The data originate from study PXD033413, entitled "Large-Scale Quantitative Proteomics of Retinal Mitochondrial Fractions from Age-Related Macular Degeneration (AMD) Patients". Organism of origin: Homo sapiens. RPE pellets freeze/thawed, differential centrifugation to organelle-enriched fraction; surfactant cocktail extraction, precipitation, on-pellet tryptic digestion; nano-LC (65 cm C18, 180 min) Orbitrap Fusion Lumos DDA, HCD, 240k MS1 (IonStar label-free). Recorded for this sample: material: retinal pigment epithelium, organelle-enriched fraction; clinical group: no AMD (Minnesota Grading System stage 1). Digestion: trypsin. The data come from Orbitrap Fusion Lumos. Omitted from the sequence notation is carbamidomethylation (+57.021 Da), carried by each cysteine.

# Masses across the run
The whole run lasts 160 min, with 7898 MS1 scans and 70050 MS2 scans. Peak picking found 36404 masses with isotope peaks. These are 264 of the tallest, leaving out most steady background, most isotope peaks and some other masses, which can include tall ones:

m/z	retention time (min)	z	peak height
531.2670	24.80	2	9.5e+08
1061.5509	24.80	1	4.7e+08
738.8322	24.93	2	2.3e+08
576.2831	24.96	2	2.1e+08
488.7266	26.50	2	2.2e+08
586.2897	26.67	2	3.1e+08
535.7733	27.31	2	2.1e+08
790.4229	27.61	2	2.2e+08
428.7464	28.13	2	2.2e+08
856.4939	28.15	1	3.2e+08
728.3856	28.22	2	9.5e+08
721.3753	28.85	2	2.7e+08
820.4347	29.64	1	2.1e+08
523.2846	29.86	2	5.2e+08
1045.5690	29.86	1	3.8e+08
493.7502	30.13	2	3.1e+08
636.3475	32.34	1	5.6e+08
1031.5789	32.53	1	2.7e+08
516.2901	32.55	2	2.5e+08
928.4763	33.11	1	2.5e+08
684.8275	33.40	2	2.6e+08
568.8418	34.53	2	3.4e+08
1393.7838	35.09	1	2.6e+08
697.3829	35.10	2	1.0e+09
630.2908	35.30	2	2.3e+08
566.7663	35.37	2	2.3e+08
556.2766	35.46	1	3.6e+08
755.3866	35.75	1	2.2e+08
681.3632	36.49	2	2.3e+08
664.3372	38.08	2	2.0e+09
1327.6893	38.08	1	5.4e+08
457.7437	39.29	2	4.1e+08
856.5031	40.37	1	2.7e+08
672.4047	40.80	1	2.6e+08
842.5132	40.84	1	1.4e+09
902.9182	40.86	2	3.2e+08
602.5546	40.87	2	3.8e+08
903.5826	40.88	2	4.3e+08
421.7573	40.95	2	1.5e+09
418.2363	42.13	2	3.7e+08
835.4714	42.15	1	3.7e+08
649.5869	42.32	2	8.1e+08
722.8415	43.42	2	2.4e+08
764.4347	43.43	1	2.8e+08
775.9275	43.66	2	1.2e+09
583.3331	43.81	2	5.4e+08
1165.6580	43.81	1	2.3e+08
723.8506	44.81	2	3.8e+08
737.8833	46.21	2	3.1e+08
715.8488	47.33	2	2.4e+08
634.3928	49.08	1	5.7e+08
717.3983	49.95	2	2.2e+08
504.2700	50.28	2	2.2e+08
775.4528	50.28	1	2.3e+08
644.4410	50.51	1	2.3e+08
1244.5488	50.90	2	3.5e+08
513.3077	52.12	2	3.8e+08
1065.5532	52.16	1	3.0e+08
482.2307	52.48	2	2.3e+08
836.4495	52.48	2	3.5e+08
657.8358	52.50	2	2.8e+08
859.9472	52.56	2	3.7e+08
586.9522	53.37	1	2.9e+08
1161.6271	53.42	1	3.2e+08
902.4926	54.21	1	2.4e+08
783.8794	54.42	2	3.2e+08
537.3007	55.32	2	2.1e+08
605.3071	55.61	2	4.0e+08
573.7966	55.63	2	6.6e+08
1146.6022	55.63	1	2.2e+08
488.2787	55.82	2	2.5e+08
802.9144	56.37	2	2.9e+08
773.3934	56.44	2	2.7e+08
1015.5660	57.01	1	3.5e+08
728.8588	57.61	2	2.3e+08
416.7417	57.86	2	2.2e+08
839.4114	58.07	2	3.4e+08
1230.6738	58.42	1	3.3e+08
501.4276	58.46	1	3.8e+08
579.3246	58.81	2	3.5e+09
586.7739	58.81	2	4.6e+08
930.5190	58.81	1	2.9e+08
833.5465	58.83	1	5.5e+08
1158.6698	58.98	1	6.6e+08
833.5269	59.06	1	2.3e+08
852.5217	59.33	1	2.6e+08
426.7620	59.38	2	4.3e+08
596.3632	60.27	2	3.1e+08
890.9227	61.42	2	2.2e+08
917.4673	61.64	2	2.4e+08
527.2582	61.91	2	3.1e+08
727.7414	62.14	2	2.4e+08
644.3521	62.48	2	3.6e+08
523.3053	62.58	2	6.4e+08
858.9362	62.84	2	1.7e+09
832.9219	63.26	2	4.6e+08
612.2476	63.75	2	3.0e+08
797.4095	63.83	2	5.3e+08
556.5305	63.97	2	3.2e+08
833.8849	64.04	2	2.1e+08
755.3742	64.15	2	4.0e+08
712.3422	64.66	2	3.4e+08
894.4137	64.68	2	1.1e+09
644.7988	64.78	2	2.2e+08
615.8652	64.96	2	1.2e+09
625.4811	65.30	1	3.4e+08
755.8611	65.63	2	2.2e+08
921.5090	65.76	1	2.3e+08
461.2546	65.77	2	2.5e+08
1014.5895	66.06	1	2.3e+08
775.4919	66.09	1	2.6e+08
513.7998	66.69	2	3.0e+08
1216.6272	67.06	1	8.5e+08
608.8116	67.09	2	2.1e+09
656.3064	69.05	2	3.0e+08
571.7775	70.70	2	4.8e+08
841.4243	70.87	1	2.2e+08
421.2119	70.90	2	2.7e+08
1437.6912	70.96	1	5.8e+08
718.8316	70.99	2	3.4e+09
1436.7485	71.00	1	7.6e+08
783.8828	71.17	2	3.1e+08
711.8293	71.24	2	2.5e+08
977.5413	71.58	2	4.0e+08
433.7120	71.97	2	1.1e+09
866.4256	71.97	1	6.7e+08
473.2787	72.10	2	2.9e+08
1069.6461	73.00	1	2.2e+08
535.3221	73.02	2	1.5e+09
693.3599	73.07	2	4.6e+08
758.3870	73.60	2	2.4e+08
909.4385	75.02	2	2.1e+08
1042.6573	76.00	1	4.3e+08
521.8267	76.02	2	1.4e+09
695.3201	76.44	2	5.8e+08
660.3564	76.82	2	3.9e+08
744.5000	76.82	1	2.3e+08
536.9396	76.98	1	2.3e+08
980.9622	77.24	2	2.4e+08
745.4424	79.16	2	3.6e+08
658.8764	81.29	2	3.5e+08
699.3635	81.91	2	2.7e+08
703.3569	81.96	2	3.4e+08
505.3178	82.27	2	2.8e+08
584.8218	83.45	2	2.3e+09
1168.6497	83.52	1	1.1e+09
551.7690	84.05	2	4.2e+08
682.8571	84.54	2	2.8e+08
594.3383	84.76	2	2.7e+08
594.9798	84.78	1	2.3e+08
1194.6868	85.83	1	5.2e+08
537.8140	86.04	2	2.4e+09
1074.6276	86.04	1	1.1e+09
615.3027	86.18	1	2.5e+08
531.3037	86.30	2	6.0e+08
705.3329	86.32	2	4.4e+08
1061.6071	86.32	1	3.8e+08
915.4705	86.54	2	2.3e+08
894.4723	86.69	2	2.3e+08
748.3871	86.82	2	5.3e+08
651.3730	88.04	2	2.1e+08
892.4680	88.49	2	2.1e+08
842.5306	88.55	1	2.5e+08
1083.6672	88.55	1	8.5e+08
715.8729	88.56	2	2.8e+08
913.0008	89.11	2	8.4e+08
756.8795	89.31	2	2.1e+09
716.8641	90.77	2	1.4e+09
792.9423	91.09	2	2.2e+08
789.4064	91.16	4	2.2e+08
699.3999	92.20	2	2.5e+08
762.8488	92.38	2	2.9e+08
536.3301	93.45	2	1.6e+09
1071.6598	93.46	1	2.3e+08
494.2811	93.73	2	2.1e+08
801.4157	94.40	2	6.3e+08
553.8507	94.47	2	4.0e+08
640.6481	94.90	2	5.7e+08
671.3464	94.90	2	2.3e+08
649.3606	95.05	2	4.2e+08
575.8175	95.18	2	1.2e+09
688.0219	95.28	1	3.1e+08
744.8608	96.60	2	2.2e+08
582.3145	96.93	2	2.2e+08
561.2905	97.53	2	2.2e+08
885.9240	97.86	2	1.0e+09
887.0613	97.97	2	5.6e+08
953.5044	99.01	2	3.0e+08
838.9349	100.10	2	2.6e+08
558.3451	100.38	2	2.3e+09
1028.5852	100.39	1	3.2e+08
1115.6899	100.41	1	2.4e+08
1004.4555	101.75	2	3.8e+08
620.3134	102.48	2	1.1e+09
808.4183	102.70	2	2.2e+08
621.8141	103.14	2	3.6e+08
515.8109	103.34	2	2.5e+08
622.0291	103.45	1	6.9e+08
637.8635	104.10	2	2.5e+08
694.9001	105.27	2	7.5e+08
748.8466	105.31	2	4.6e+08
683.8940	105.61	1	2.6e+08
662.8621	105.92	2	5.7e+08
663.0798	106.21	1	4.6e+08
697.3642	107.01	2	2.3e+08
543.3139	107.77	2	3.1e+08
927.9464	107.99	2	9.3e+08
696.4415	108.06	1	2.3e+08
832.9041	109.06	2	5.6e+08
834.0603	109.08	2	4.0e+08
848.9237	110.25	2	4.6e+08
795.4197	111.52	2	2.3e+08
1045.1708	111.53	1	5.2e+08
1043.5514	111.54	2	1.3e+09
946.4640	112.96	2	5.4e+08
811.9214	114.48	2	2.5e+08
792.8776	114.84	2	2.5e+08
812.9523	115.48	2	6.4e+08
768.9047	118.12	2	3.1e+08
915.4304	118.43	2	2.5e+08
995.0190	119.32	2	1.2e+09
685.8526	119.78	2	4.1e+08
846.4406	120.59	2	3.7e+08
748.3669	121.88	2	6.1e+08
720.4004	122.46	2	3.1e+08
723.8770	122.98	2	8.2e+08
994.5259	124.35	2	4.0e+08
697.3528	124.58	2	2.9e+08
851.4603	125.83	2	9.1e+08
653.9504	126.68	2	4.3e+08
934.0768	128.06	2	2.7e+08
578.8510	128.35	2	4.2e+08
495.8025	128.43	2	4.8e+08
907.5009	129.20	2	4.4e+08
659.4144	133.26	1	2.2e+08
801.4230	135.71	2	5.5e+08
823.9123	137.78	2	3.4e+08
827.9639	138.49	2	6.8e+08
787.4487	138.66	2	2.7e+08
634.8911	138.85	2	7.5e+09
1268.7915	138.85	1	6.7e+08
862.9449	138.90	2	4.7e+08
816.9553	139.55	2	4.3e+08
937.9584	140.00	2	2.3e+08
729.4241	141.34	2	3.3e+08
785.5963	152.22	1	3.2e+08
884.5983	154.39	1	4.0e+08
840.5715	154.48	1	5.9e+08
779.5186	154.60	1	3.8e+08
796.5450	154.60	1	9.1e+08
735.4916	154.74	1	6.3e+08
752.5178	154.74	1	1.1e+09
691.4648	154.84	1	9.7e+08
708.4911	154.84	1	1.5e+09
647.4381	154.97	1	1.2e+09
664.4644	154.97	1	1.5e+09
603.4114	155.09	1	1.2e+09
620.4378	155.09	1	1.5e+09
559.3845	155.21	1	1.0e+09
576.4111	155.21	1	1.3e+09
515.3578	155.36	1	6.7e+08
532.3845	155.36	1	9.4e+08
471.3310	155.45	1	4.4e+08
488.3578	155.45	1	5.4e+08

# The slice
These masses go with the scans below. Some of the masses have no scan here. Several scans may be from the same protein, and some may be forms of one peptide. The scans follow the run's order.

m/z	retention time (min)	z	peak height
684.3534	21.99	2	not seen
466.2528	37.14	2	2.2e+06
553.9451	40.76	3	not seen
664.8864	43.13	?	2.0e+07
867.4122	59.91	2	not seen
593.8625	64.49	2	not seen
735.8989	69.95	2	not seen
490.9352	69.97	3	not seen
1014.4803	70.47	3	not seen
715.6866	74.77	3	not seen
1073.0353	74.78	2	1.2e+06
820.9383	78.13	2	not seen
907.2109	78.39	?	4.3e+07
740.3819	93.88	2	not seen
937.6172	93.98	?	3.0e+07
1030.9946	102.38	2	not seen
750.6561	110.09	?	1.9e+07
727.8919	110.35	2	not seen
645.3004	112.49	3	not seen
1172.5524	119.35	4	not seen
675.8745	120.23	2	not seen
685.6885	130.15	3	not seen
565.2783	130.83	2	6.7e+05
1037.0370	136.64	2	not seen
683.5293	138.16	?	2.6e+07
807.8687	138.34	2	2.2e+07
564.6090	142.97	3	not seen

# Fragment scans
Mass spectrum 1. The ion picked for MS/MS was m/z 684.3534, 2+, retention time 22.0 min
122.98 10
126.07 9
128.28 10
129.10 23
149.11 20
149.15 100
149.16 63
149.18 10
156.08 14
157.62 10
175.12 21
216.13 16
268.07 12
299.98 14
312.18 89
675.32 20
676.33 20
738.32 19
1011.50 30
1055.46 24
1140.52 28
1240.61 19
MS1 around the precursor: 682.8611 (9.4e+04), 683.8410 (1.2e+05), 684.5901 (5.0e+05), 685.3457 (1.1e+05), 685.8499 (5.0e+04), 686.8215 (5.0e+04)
Ions assigned:
175.12 → y1
312.18 → y2
1011.50 → y9
1140.52 → y10
Suggested sequence: KVETGQIENGHR
Estimated probability: 90%

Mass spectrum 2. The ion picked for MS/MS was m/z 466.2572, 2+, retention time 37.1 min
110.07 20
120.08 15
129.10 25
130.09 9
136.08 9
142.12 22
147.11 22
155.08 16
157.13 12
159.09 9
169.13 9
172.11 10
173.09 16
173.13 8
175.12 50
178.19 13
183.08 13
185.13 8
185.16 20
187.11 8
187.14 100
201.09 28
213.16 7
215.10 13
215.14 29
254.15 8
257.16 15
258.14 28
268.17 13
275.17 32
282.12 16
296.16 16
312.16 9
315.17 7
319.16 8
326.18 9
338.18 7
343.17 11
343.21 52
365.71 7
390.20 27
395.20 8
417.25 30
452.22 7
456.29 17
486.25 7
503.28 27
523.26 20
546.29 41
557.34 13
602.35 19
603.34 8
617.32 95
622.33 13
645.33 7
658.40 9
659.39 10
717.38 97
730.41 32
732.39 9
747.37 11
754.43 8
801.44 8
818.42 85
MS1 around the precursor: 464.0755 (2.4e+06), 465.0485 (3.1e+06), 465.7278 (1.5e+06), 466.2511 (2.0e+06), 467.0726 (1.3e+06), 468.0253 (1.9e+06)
Ions assigned:
147.11 → y1
275.17 → y2
390.20 → y3
503.28 → y4
602.35 → y5
717.38 → y6
818.42 → y7
215.14 → b2
129.10 → y1-H2O
130.09 → y1-NH3
257.16 → y2-H2O
258.14 → y2-NH3
486.25 → y4-NH3
312.16 → b3-H2O
187.14 → a2
Suggested sequence: ITDVLDQK
Estimated probability: 99%

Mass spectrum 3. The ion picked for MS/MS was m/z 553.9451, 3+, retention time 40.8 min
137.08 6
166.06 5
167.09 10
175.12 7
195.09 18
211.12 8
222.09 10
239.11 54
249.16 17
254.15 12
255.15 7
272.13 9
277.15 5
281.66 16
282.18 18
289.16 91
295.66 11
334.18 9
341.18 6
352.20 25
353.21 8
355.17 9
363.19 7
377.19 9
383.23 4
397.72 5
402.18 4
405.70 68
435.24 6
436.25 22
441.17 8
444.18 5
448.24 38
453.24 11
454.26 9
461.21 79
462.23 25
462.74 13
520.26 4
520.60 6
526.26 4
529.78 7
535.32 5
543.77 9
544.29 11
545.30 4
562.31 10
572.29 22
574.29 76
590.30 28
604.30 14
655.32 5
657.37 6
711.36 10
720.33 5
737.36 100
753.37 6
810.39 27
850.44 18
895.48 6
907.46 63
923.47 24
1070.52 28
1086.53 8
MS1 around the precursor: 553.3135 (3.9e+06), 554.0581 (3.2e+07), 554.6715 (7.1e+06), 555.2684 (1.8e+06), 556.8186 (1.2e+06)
Ions assigned:
175.12 → y1
289.16 → y2
461.21 → y4
574.29 → y5
737.36 → y6
850.44 → y7
907.46 → y8
1070.52 → y9
604.30 → y10 2+
711.36 → y12 2+
520.26 → y13 3+
239.11 → b2
352.20 → b3
453.24 → b4
590.30 → b5
295.66 → b5 2+
753.37 → b6
377.19 → b6 2+
810.39 → b7
405.70 → b7 2+
923.47 → b8
1086.53 → b9
543.77 → b9 2+
272.13 → y2-NH3
444.18 → y4-NH3
720.33 → y6-NH3
435.24 → b4-H2O
572.29 → b5-H2O
211.12 → a2
562.31 → a5
895.48 → a8
249.16 → internal IY-CO
277.15 → internal IY
402.18 → internal THY
520.60 → y13 3+ isotope
Suggested sequence: THLTHYGIYLGDNR
Estimated probability: 99%

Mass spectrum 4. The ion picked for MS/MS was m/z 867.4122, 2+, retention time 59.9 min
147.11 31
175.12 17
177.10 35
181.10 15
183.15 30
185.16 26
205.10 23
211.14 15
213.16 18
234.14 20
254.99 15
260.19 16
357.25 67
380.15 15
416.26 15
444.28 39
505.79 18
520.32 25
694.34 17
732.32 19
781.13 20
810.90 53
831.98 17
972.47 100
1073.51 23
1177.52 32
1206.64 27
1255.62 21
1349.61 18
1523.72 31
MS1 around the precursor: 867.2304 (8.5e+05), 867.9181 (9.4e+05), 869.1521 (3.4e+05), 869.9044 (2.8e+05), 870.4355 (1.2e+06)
Ions assigned:
147.11 → y1
260.19 → y2
357.25 → y3
520.32 → y4
1206.64 → y10
205.10 → b2
416.26 → y7-NH3 2+
177.10 → a2
Suggested sequence: GFYCNDESIKYPLK
Estimated probability: 90%

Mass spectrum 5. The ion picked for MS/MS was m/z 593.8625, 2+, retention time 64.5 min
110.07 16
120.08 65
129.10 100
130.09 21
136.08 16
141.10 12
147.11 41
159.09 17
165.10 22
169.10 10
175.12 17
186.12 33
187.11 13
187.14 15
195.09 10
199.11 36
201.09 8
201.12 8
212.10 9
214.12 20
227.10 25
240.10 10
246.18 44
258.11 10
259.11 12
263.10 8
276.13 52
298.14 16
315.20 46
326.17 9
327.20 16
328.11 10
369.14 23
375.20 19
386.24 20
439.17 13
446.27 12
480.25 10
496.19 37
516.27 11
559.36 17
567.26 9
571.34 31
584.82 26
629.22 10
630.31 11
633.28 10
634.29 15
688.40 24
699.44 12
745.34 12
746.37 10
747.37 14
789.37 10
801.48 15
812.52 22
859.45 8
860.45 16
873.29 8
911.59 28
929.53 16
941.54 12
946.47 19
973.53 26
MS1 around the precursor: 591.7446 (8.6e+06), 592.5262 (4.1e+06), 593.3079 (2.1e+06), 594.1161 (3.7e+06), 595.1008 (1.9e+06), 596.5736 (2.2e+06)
Ions assigned:
147.11 → y1
246.18 → y2
571.34 → y5
699.44 → y6
812.52 → y7
911.59 → y8
276.13 → b2
375.20 → b3
941.54 → b8
129.10 → y1-H2O
130.09 → y1-NH3
259.11 → b2-NH3
326.17 → internal PLD
120.08 → F immonium
Suggested sequence: FQVLKPLDVK
Estimated probability: 99%

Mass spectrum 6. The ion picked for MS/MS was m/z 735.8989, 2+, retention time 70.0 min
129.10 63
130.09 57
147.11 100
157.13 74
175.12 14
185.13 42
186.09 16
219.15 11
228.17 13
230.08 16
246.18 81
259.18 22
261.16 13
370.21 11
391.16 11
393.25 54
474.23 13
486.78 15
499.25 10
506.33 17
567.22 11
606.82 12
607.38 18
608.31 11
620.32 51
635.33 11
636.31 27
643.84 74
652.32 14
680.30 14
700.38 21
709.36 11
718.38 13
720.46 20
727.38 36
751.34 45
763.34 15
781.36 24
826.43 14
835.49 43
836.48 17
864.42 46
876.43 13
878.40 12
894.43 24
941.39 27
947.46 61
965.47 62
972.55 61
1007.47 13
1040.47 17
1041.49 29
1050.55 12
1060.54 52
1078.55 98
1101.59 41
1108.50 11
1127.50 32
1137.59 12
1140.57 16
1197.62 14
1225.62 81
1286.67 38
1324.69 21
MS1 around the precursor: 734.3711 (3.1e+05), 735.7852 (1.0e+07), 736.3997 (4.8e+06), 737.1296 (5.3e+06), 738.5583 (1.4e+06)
Ions assigned:
147.11 → y1
246.18 → y2
393.25 → y3
506.33 → y4
607.38 → y5
720.46 → y6
835.49 → y7
972.55 → y8
486.78 → y8 2+
1101.59 → y9
1286.67 → y11
643.84 → y11 2+
700.38 → y12 2+
185.13 → b2
370.21 → b4
499.25 → b5
636.31 → b6
751.34 → b7
864.42 → b8
965.47 → b9
1078.55 → b10
1225.62 → b11
1324.69 → b12
129.10 → y1-H2O
130.09 → y1-NH3
228.17 → y2-H2O
606.82 → y10-NH3 2+
635.33 → y11-NH3 2+
947.46 → b9-H2O
474.23 → b9-H2O 2+
1060.54 → b10-H2O
157.13 → a2
608.31 → a6
1197.62 → a11
727.38 → prec-NH3 2+
186.09 → internal GQ
Suggested sequence: ALGQEHDITLFVK
Estimated probability: 99%

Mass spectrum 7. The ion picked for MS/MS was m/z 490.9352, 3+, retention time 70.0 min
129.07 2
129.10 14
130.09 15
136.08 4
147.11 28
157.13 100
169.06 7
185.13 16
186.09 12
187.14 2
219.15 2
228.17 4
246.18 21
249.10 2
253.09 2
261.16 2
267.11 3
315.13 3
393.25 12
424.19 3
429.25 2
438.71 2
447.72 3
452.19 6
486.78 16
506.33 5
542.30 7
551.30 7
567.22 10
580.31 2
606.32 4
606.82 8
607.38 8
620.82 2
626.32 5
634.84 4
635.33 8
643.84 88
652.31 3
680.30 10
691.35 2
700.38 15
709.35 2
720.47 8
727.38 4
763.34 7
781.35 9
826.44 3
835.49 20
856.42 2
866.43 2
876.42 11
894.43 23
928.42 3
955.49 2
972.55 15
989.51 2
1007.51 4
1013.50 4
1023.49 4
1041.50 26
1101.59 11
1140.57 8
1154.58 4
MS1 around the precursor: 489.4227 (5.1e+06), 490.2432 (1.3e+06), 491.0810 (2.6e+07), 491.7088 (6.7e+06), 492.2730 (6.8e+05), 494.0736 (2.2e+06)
The same neutral mass as scan 6, at another charge and at about the same time. Shared peaks include scan 6's y5, y6, y7, y8, y8 2+, y9, y11 2+ and y12 2+.
Ions assigned:
147.11 → y1
246.18 → y2
393.25 → y3
506.33 → y4
607.38 → y5
720.47 → y6
835.49 → y7
972.55 → y8
486.78 → y8 2+
1101.59 → y9
551.30 → y9 2+
643.84 → y11 2+
700.38 → y12 2+
185.13 → b2
129.10 → y1-H2O
130.09 → y1-NH3
228.17 → y2-H2O
542.30 → y9-H2O 2+
606.32 → y10-H2O 2+
606.82 → y10-NH3 2+
634.84 → y11-H2O 2+
635.33 → y11-NH3 2+
157.13 → a2
186.09 → internal GQ
249.10 → internal EH-H2O
253.09 → internal HD
261.16 → internal LF
267.11 → internal EH
315.13 → internal GQE
452.19 → internal GQEH
Suggested sequence: ALGQEHDITLFVK
Estimated probability: 99%

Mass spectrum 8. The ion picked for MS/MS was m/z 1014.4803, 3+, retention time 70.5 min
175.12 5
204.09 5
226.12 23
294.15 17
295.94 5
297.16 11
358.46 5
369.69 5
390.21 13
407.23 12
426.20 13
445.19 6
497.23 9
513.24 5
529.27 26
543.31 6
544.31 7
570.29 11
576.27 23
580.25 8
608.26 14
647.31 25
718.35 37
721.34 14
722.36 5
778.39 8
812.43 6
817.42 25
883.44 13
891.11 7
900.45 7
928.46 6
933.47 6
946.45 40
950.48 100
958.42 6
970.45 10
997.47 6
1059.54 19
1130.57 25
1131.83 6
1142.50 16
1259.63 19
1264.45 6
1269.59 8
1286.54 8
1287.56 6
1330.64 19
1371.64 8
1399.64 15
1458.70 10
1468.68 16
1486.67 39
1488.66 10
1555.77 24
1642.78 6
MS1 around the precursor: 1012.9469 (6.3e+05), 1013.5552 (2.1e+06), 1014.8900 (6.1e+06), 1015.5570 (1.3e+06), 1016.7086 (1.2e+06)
Ions assigned:
175.12 → y1
390.21 → y4
576.27 → y6
647.31 → y7
718.35 → y8
817.42 → y9
946.45 → y10
1059.54 → y11
1130.57 → y12
1259.63 → y13
1330.64 → y14
1458.70 → y15
1555.77 → y16
778.39 → y16 2+
1642.78 → y17
950.48 → y20 2+
529.27 → b5
883.44 → b8
970.45 → b9
1142.50 → b11
1286.54 → b13
1399.64 → b14
1486.67 → b15
928.46 → y10-H2O
721.34 → y15-NH3 2+
1468.68 → b15-H2O
1371.64 → a14
226.12 → internal PQ
297.16 → internal PQA
426.20 → internal PQAE
497.23 → internal PQAEA
Suggested sequence: RVSGEPQQ[Deamidated]SGDGSLSPQAEAIEVAAGESAGR
Estimated probability: 50%
Next best: RVSGEPQ[Deamidated]QSGDGSLSPQAEAIEVAAGESAGR (45%)
Positional isomers that this scan does not fully resolve.

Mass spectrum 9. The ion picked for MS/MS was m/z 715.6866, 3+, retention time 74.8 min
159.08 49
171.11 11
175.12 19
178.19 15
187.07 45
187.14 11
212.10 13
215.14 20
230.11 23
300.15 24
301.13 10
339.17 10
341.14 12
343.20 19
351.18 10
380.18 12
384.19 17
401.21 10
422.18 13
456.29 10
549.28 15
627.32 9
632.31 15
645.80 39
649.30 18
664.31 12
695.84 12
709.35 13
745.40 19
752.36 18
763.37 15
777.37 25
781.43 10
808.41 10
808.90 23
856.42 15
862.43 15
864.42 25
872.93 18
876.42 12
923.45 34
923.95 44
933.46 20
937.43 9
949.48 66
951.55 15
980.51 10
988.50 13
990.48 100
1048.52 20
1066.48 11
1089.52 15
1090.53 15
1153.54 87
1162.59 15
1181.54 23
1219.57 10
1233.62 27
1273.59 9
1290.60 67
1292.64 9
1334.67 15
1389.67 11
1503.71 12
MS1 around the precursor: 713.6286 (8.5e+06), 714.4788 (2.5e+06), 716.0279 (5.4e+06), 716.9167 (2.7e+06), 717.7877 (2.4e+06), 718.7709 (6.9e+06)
Ions assigned:
175.12 → y1
422.18 → y3
649.30 → y5
777.37 → y6
876.42 → y7
933.46 → y8
990.48 → y9
1153.54 → y10
1290.60 → y11
645.80 → y11 2+
1389.67 → y12
1503.71 → y13
752.36 → y13 2+
808.90 → y14 2+
872.93 → y15 2+
923.45 → y16 2+
187.07 → b2
300.15 → b3
401.21 → b4
862.43 → b16 2+
380.18 → y6-H2O 2+
1273.59 → y11-NH3
864.42 → y15-NH3 2+
159.08 → a2
187.14 → internal LT-CO
212.10 → internal TQ-H2O
215.14 → internal LT
230.11 → internal TQ
351.18 → internal NVH
923.95 → y16 2+ isotope
Suggested sequence: DALTQINVHYGGVQNLCSR
Estimated probability: 99%

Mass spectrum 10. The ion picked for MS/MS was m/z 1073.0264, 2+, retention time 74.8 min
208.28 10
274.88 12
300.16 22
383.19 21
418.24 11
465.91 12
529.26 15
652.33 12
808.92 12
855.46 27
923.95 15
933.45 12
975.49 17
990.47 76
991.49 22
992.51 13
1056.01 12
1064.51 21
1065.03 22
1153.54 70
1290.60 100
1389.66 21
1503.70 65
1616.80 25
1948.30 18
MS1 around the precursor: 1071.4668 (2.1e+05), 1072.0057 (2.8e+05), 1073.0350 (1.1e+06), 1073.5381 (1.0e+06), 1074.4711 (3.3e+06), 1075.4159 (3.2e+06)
Same neutral mass as scan 9, at another charge and at about the same time. The peaks in common include that scan's b3, y8, y9, y10, y11, y12, y13 and y14 2+.
Ions assigned:
933.45 → y8
990.47 → y9
1153.54 → y10
1290.60 → y11
1389.66 → y12
1503.70 → y13
1616.80 → y14
808.92 → y14 2+
300.16 → b3
529.26 → b5
855.46 → b8
992.51 → b9
383.19 → b4-H2O
975.49 → b9-NH3
1064.51 → prec-NH3 2+
Suggested sequence: DALTQINVHYGGVQNLCSR
Estimated probability: 90%

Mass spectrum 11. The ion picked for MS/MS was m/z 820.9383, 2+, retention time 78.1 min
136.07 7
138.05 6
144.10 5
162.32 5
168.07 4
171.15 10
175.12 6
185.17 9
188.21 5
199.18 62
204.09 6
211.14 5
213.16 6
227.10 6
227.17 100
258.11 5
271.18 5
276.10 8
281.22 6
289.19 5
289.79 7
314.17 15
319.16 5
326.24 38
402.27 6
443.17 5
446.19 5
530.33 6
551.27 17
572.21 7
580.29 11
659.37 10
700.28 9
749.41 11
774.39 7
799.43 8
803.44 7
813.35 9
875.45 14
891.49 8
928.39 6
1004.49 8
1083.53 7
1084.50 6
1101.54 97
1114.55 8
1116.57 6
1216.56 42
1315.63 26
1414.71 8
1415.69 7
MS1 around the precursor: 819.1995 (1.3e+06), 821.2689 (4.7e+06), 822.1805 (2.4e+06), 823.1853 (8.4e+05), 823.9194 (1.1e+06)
Ions assigned: nothing assigned
Suggested sequence: no reliable match

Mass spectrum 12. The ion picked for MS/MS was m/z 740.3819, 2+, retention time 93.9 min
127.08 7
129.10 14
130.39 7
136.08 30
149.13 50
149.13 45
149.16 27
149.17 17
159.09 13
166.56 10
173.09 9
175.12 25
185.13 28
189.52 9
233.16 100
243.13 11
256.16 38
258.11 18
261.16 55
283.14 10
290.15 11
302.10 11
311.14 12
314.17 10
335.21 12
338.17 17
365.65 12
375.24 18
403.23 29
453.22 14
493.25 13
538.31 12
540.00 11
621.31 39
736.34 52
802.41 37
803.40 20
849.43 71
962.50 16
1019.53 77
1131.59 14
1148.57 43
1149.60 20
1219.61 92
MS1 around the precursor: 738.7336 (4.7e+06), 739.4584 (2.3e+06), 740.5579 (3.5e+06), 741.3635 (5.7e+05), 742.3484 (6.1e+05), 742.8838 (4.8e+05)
Ions assigned:
175.12 → y1
493.25 → y5
621.31 → y6
736.34 → y7
849.43 → y8
962.50 → y9
1019.53 → y10
1148.57 → y11
1219.61 → y12
261.16 → b2
233.16 → a2
185.13 → internal IA
258.11 → internal AEG
Suggested sequence: FIAEGIIDQGGGFR
Estimated probability: 99%

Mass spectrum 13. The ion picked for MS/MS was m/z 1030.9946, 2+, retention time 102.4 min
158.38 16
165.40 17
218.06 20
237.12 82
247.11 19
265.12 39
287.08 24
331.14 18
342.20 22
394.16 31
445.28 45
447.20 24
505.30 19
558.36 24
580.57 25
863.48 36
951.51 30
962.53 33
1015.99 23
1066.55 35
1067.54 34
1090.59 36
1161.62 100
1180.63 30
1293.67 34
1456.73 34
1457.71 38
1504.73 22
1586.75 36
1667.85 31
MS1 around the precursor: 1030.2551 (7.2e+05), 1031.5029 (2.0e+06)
Ions assigned:
505.30 → y5
863.48 → y8
962.53 → y9
1090.59 → y10
1161.62 → y11
1667.85 → y15
265.12 → b2
394.16 → b3
247.11 → b2-H2O
237.12 → a2
Suggested sequence: TYEYDDIAQVCVVSSAIK
Estimated probability: 90%
Another precursor seems to contribute: GSCGLEYNLDYTELGLQK (2+, m/z 1030.48): y4 445.28, y5 558.36, y8 951.51, y11 1293.67, y12 1456.73

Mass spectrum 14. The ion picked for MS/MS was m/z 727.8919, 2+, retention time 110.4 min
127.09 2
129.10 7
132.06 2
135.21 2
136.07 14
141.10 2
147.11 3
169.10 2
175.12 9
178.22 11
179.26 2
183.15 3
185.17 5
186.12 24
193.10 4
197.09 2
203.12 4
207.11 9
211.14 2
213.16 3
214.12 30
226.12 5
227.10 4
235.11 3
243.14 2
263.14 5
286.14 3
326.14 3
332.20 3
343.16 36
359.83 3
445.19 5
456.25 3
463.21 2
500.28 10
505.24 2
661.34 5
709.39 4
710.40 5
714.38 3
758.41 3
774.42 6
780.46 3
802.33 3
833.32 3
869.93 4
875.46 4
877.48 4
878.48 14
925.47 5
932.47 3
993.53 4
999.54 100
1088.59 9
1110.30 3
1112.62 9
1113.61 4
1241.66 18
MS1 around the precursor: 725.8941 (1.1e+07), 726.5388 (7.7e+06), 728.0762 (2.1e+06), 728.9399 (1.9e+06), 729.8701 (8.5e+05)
Ions assigned:
175.12 → y1
661.34 → y5
774.42 → y6
999.54 → y8
500.28 → y8 2+
1112.62 → y9
1241.66 → y10
214.12 → b2
343.16 → b3
456.25 → b4
197.09 → b2-NH3
326.14 → b3-NH3
186.12 → a2
183.15 → internal IP-CO
211.14 → internal IP
226.12 → internal PQ
Suggested sequence: NVEIPQLNQLMR
Estimated probability: 99%

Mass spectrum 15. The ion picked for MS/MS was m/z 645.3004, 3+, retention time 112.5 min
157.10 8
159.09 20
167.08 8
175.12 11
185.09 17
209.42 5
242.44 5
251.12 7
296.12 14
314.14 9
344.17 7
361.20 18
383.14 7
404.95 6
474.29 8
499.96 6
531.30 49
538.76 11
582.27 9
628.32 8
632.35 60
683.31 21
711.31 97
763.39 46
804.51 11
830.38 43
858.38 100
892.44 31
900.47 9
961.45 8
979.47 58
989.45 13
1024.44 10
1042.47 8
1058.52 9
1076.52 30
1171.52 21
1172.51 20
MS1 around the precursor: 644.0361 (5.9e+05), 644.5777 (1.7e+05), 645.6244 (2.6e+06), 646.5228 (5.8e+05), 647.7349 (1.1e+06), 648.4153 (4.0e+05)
Ions assigned:
175.12 → y1
361.20 → y2
474.29 → y3
531.30 → y4
632.35 → y5
763.39 → y6
892.44 → y7
979.47 → y8
1076.52 → y9
538.76 → y9 2+
582.27 → b4
711.31 → b5
858.38 → b6
1042.47 → b8
344.17 → y2-NH3
961.45 → y8-H2O
1024.44 → b8-H2O
683.31 → a5
830.38 → a6
157.10 → internal PS-CO
167.08 → internal PS-H2O
185.09 → internal PS
159.09 → W immonium
Suggested sequence: YRDFEFPSEMTGIWR
Estimated probability: 99%

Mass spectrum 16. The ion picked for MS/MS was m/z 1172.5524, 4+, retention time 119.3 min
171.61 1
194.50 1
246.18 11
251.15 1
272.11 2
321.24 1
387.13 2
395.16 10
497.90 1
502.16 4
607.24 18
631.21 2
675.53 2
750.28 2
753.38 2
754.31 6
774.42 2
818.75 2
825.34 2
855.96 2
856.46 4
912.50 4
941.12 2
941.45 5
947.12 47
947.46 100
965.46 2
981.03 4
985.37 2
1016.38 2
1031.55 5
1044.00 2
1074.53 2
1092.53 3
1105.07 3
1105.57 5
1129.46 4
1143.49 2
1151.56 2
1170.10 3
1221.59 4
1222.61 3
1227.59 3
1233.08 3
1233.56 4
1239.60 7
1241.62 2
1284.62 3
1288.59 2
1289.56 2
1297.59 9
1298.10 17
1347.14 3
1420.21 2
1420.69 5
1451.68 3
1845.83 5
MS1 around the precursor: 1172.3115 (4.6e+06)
Ions assigned: nothing assigned
Suggested sequence: none found

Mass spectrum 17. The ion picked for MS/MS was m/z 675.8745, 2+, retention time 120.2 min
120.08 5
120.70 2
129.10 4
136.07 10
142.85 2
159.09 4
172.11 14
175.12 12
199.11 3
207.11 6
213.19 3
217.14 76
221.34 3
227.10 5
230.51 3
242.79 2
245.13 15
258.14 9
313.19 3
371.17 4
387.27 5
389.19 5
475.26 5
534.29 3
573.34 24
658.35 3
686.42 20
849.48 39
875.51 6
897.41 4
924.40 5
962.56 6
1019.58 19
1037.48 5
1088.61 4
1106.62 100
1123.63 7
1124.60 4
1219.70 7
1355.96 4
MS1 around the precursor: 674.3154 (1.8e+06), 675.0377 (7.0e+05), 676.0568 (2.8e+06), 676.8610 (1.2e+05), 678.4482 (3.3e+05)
Ions assigned:
175.12 → y1
387.27 → y3
573.34 → y5
686.42 → y6
849.48 → y7
962.56 → y8
1019.58 → y9
1106.62 → y10
1219.70 → y11
245.13 → b2
389.19 → b4
1088.61 → y10-H2O
371.17 → b4-H2O
217.14 → a2
258.14 → internal ISG
136.07 → Y immonium
Suggested sequence: MISGLYLGELVR
Estimated probability: 99%

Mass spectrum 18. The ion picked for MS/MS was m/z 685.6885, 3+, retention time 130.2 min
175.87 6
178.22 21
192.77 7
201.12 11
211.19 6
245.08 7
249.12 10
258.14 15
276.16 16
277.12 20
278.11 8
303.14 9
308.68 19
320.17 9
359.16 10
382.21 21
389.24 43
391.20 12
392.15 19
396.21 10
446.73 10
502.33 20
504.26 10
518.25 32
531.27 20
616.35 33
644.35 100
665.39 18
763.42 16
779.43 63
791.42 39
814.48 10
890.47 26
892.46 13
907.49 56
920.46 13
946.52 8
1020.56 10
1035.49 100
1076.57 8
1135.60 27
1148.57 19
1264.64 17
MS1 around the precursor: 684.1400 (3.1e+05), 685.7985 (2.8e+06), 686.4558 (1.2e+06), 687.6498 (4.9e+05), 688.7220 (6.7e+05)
Ions assigned:
276.16 → y2
389.24 → y3
502.33 → y4
665.39 → y5
779.43 → y6
907.49 → y7
1135.60 → y9
1264.64 → y10
320.17 → b2
531.27 → b5
644.35 → b6
791.42 → b7
396.21 → b7 2+
920.46 → b8
1035.49 → b9
518.25 → b9 2+
1148.57 → b10
258.14 → y2-H2O
303.14 → b2-NH3
616.35 → a6
763.42 → a7
892.46 → a8
245.08 → internal ED
249.12 → internal FE-CO
277.12 → internal FE
278.11 → internal NY
391.20 → internal NYI
392.15 → internal FED
Suggested sequence: YRGPGIFEDLQNYILEK
Estimated probability: 99%

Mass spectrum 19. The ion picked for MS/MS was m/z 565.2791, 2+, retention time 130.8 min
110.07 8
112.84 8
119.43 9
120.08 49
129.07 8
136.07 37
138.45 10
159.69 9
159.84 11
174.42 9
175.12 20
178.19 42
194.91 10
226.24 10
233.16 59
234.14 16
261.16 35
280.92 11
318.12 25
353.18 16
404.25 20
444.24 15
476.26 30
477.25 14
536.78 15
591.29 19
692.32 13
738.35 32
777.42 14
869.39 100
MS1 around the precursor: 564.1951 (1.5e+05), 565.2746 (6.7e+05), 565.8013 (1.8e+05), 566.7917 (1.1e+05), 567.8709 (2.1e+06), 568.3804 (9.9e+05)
Ions assigned:
175.12 → y1
476.26 → y4
591.29 → y5
738.35 → y6
869.39 → y7
261.16 → b2
233.16 → a2
120.08 → F immonium
Suggested sequence: FLMFDMGLR
Estimated probability: 99%

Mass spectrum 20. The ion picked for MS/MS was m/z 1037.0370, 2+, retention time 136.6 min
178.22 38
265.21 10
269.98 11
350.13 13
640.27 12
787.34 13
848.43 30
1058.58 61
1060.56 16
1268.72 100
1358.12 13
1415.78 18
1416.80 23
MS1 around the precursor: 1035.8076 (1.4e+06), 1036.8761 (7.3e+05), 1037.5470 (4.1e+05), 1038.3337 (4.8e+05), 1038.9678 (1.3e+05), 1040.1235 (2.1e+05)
Ions assigned:
1058.58 → y9
1268.72 → y11
1415.78 → y12
640.27 → b7-H2O
787.34 → b8-H2O
Suggested sequence: SSGSNQPFPIKPLSESKNR
Estimated probability: 60%
Next best: something unlisted (40%)

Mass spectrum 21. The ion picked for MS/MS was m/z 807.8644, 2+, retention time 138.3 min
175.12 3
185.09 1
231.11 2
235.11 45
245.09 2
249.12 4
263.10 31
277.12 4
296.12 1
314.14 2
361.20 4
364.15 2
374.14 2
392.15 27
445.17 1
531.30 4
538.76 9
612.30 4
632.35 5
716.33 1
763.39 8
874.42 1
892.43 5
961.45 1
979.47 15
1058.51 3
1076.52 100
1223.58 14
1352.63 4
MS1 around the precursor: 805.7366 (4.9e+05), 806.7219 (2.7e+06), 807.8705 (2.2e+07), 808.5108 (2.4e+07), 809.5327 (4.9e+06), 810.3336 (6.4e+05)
Against scan 15, this peptide measures about 319.17 Da lighter. Shared peaks include scan 15's y2, y4, y5, y6, y7, y8, y9 and y9 2+. Moved by the same mass: that scan's b4 to 263.10 (b2 here), b5 to 392.15 (b3 here).
Ions assigned:
175.12 → y1
361.20 → y2
531.30 → y4
632.35 → y5
763.39 → y6
892.43 → y7
979.47 → y8
1076.52 → y9
538.76 → y9 2+
1223.58 → y10
612.30 → y10 2+
1352.63 → y11
263.10 → b2
392.15 → b3
874.42 → y7-H2O
961.45 → y8-H2O
1058.51 → y9-H2O
245.09 → b2-H2O
374.14 → b3-H2O
235.11 → a2
364.15 → a3
185.09 → internal PS
249.12 → internal FE-CO
277.12 → internal FE
296.12 → internal PSE-H2O
314.14 → internal PSE
445.17 → internal PSEM
Suggested sequence: DFEFPSEMTGIWR
Estimated probability: 99%

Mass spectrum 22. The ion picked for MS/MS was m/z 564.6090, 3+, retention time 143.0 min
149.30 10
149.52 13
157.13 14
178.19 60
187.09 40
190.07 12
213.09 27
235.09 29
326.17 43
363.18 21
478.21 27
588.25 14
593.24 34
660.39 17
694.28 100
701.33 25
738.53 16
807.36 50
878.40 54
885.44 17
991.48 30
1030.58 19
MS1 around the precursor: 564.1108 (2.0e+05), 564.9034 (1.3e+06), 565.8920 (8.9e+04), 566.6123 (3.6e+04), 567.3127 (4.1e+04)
Ions assigned:
363.18 → y3
478.21 → y4
593.24 → y5
694.28 → y6
807.36 → y7
878.40 → y8
991.48 → y9
588.25 → b5
701.33 → b6
235.09 → a2
213.09 → internal PD
326.17 → internal PDI
Suggested sequence: MMPDILLALTDDMGR
Estimated probability: 99%

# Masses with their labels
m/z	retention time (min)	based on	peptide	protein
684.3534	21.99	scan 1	KVETGQIENGHR	TTC17
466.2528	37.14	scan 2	ITDVLDQK	RUFY1
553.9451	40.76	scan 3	THLTHYGIYLGDNR	LRAT
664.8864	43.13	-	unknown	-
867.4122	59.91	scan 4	GFYCNDESIKYPLK	PLPP3
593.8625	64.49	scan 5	FQVLKPLDVK	TRAPPC13
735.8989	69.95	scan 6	ALGQEHDITLFVK	CLIC6
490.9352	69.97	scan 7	ALGQEHDITLFVK	CLIC6
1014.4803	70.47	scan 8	RVSGEPQQ[Deamidated]SGDGSLSPQAEAIEVAAGESAGR (site uncertain)	CLIC6
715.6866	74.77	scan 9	DALTQINVHYGGVQNLCSR	ATP2B4
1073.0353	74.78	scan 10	DALTQINVHYGGVQNLCSR	ATP2B4
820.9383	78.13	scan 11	unknown	-
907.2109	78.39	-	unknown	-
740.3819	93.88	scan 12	FIAEGIIDQGGGFR	HECTD3
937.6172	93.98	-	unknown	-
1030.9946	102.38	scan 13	TYEYDDIAQVCVVSSAIK	TRAPPC13
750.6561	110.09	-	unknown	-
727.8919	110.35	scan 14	NVEIPQLNQLMR	MMS19
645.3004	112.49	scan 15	YRDFEFPSEMTGIWR	CLIC6
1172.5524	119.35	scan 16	unknown	-
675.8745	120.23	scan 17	MISGLYLGELVR	HKDC1
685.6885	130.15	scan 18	YRGPGIFEDLQNYILEK	TMX4
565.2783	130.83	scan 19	FLMFDMGLR	TBC1D1
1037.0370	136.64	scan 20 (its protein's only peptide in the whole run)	SSGSNQPFPIKPLSESKNR (uncertain)	ZDHHC20, if the peptide is right (rests on one peptide)
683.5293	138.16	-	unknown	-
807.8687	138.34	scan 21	DFEFPSEMTGIWR	CLIC6
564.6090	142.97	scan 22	MMPDILLALTDDMGR	LRAT

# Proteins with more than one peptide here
- Scans 3 and 22: 2 peptides of Lecithin retinol acyltransferase (LRAT, O95237). These scans cover residues 56-69 and 73-87 of its 230 residues.
- Scans 5 and 13: 2 peptides of Trafficking protein particle complex subunit 13 (TRAPPC13, A5PLN9). These scans cover residues 166-175 and 397-414 of its 417 residues.
- Scans 6, 7, 8, 15 and 21: 4 peptides of Chloride intracellular channel protein 6 (CLIC6, Q96NY7). These scans cover residues 291-321, 446-458 and 657-671 of its 704 residues.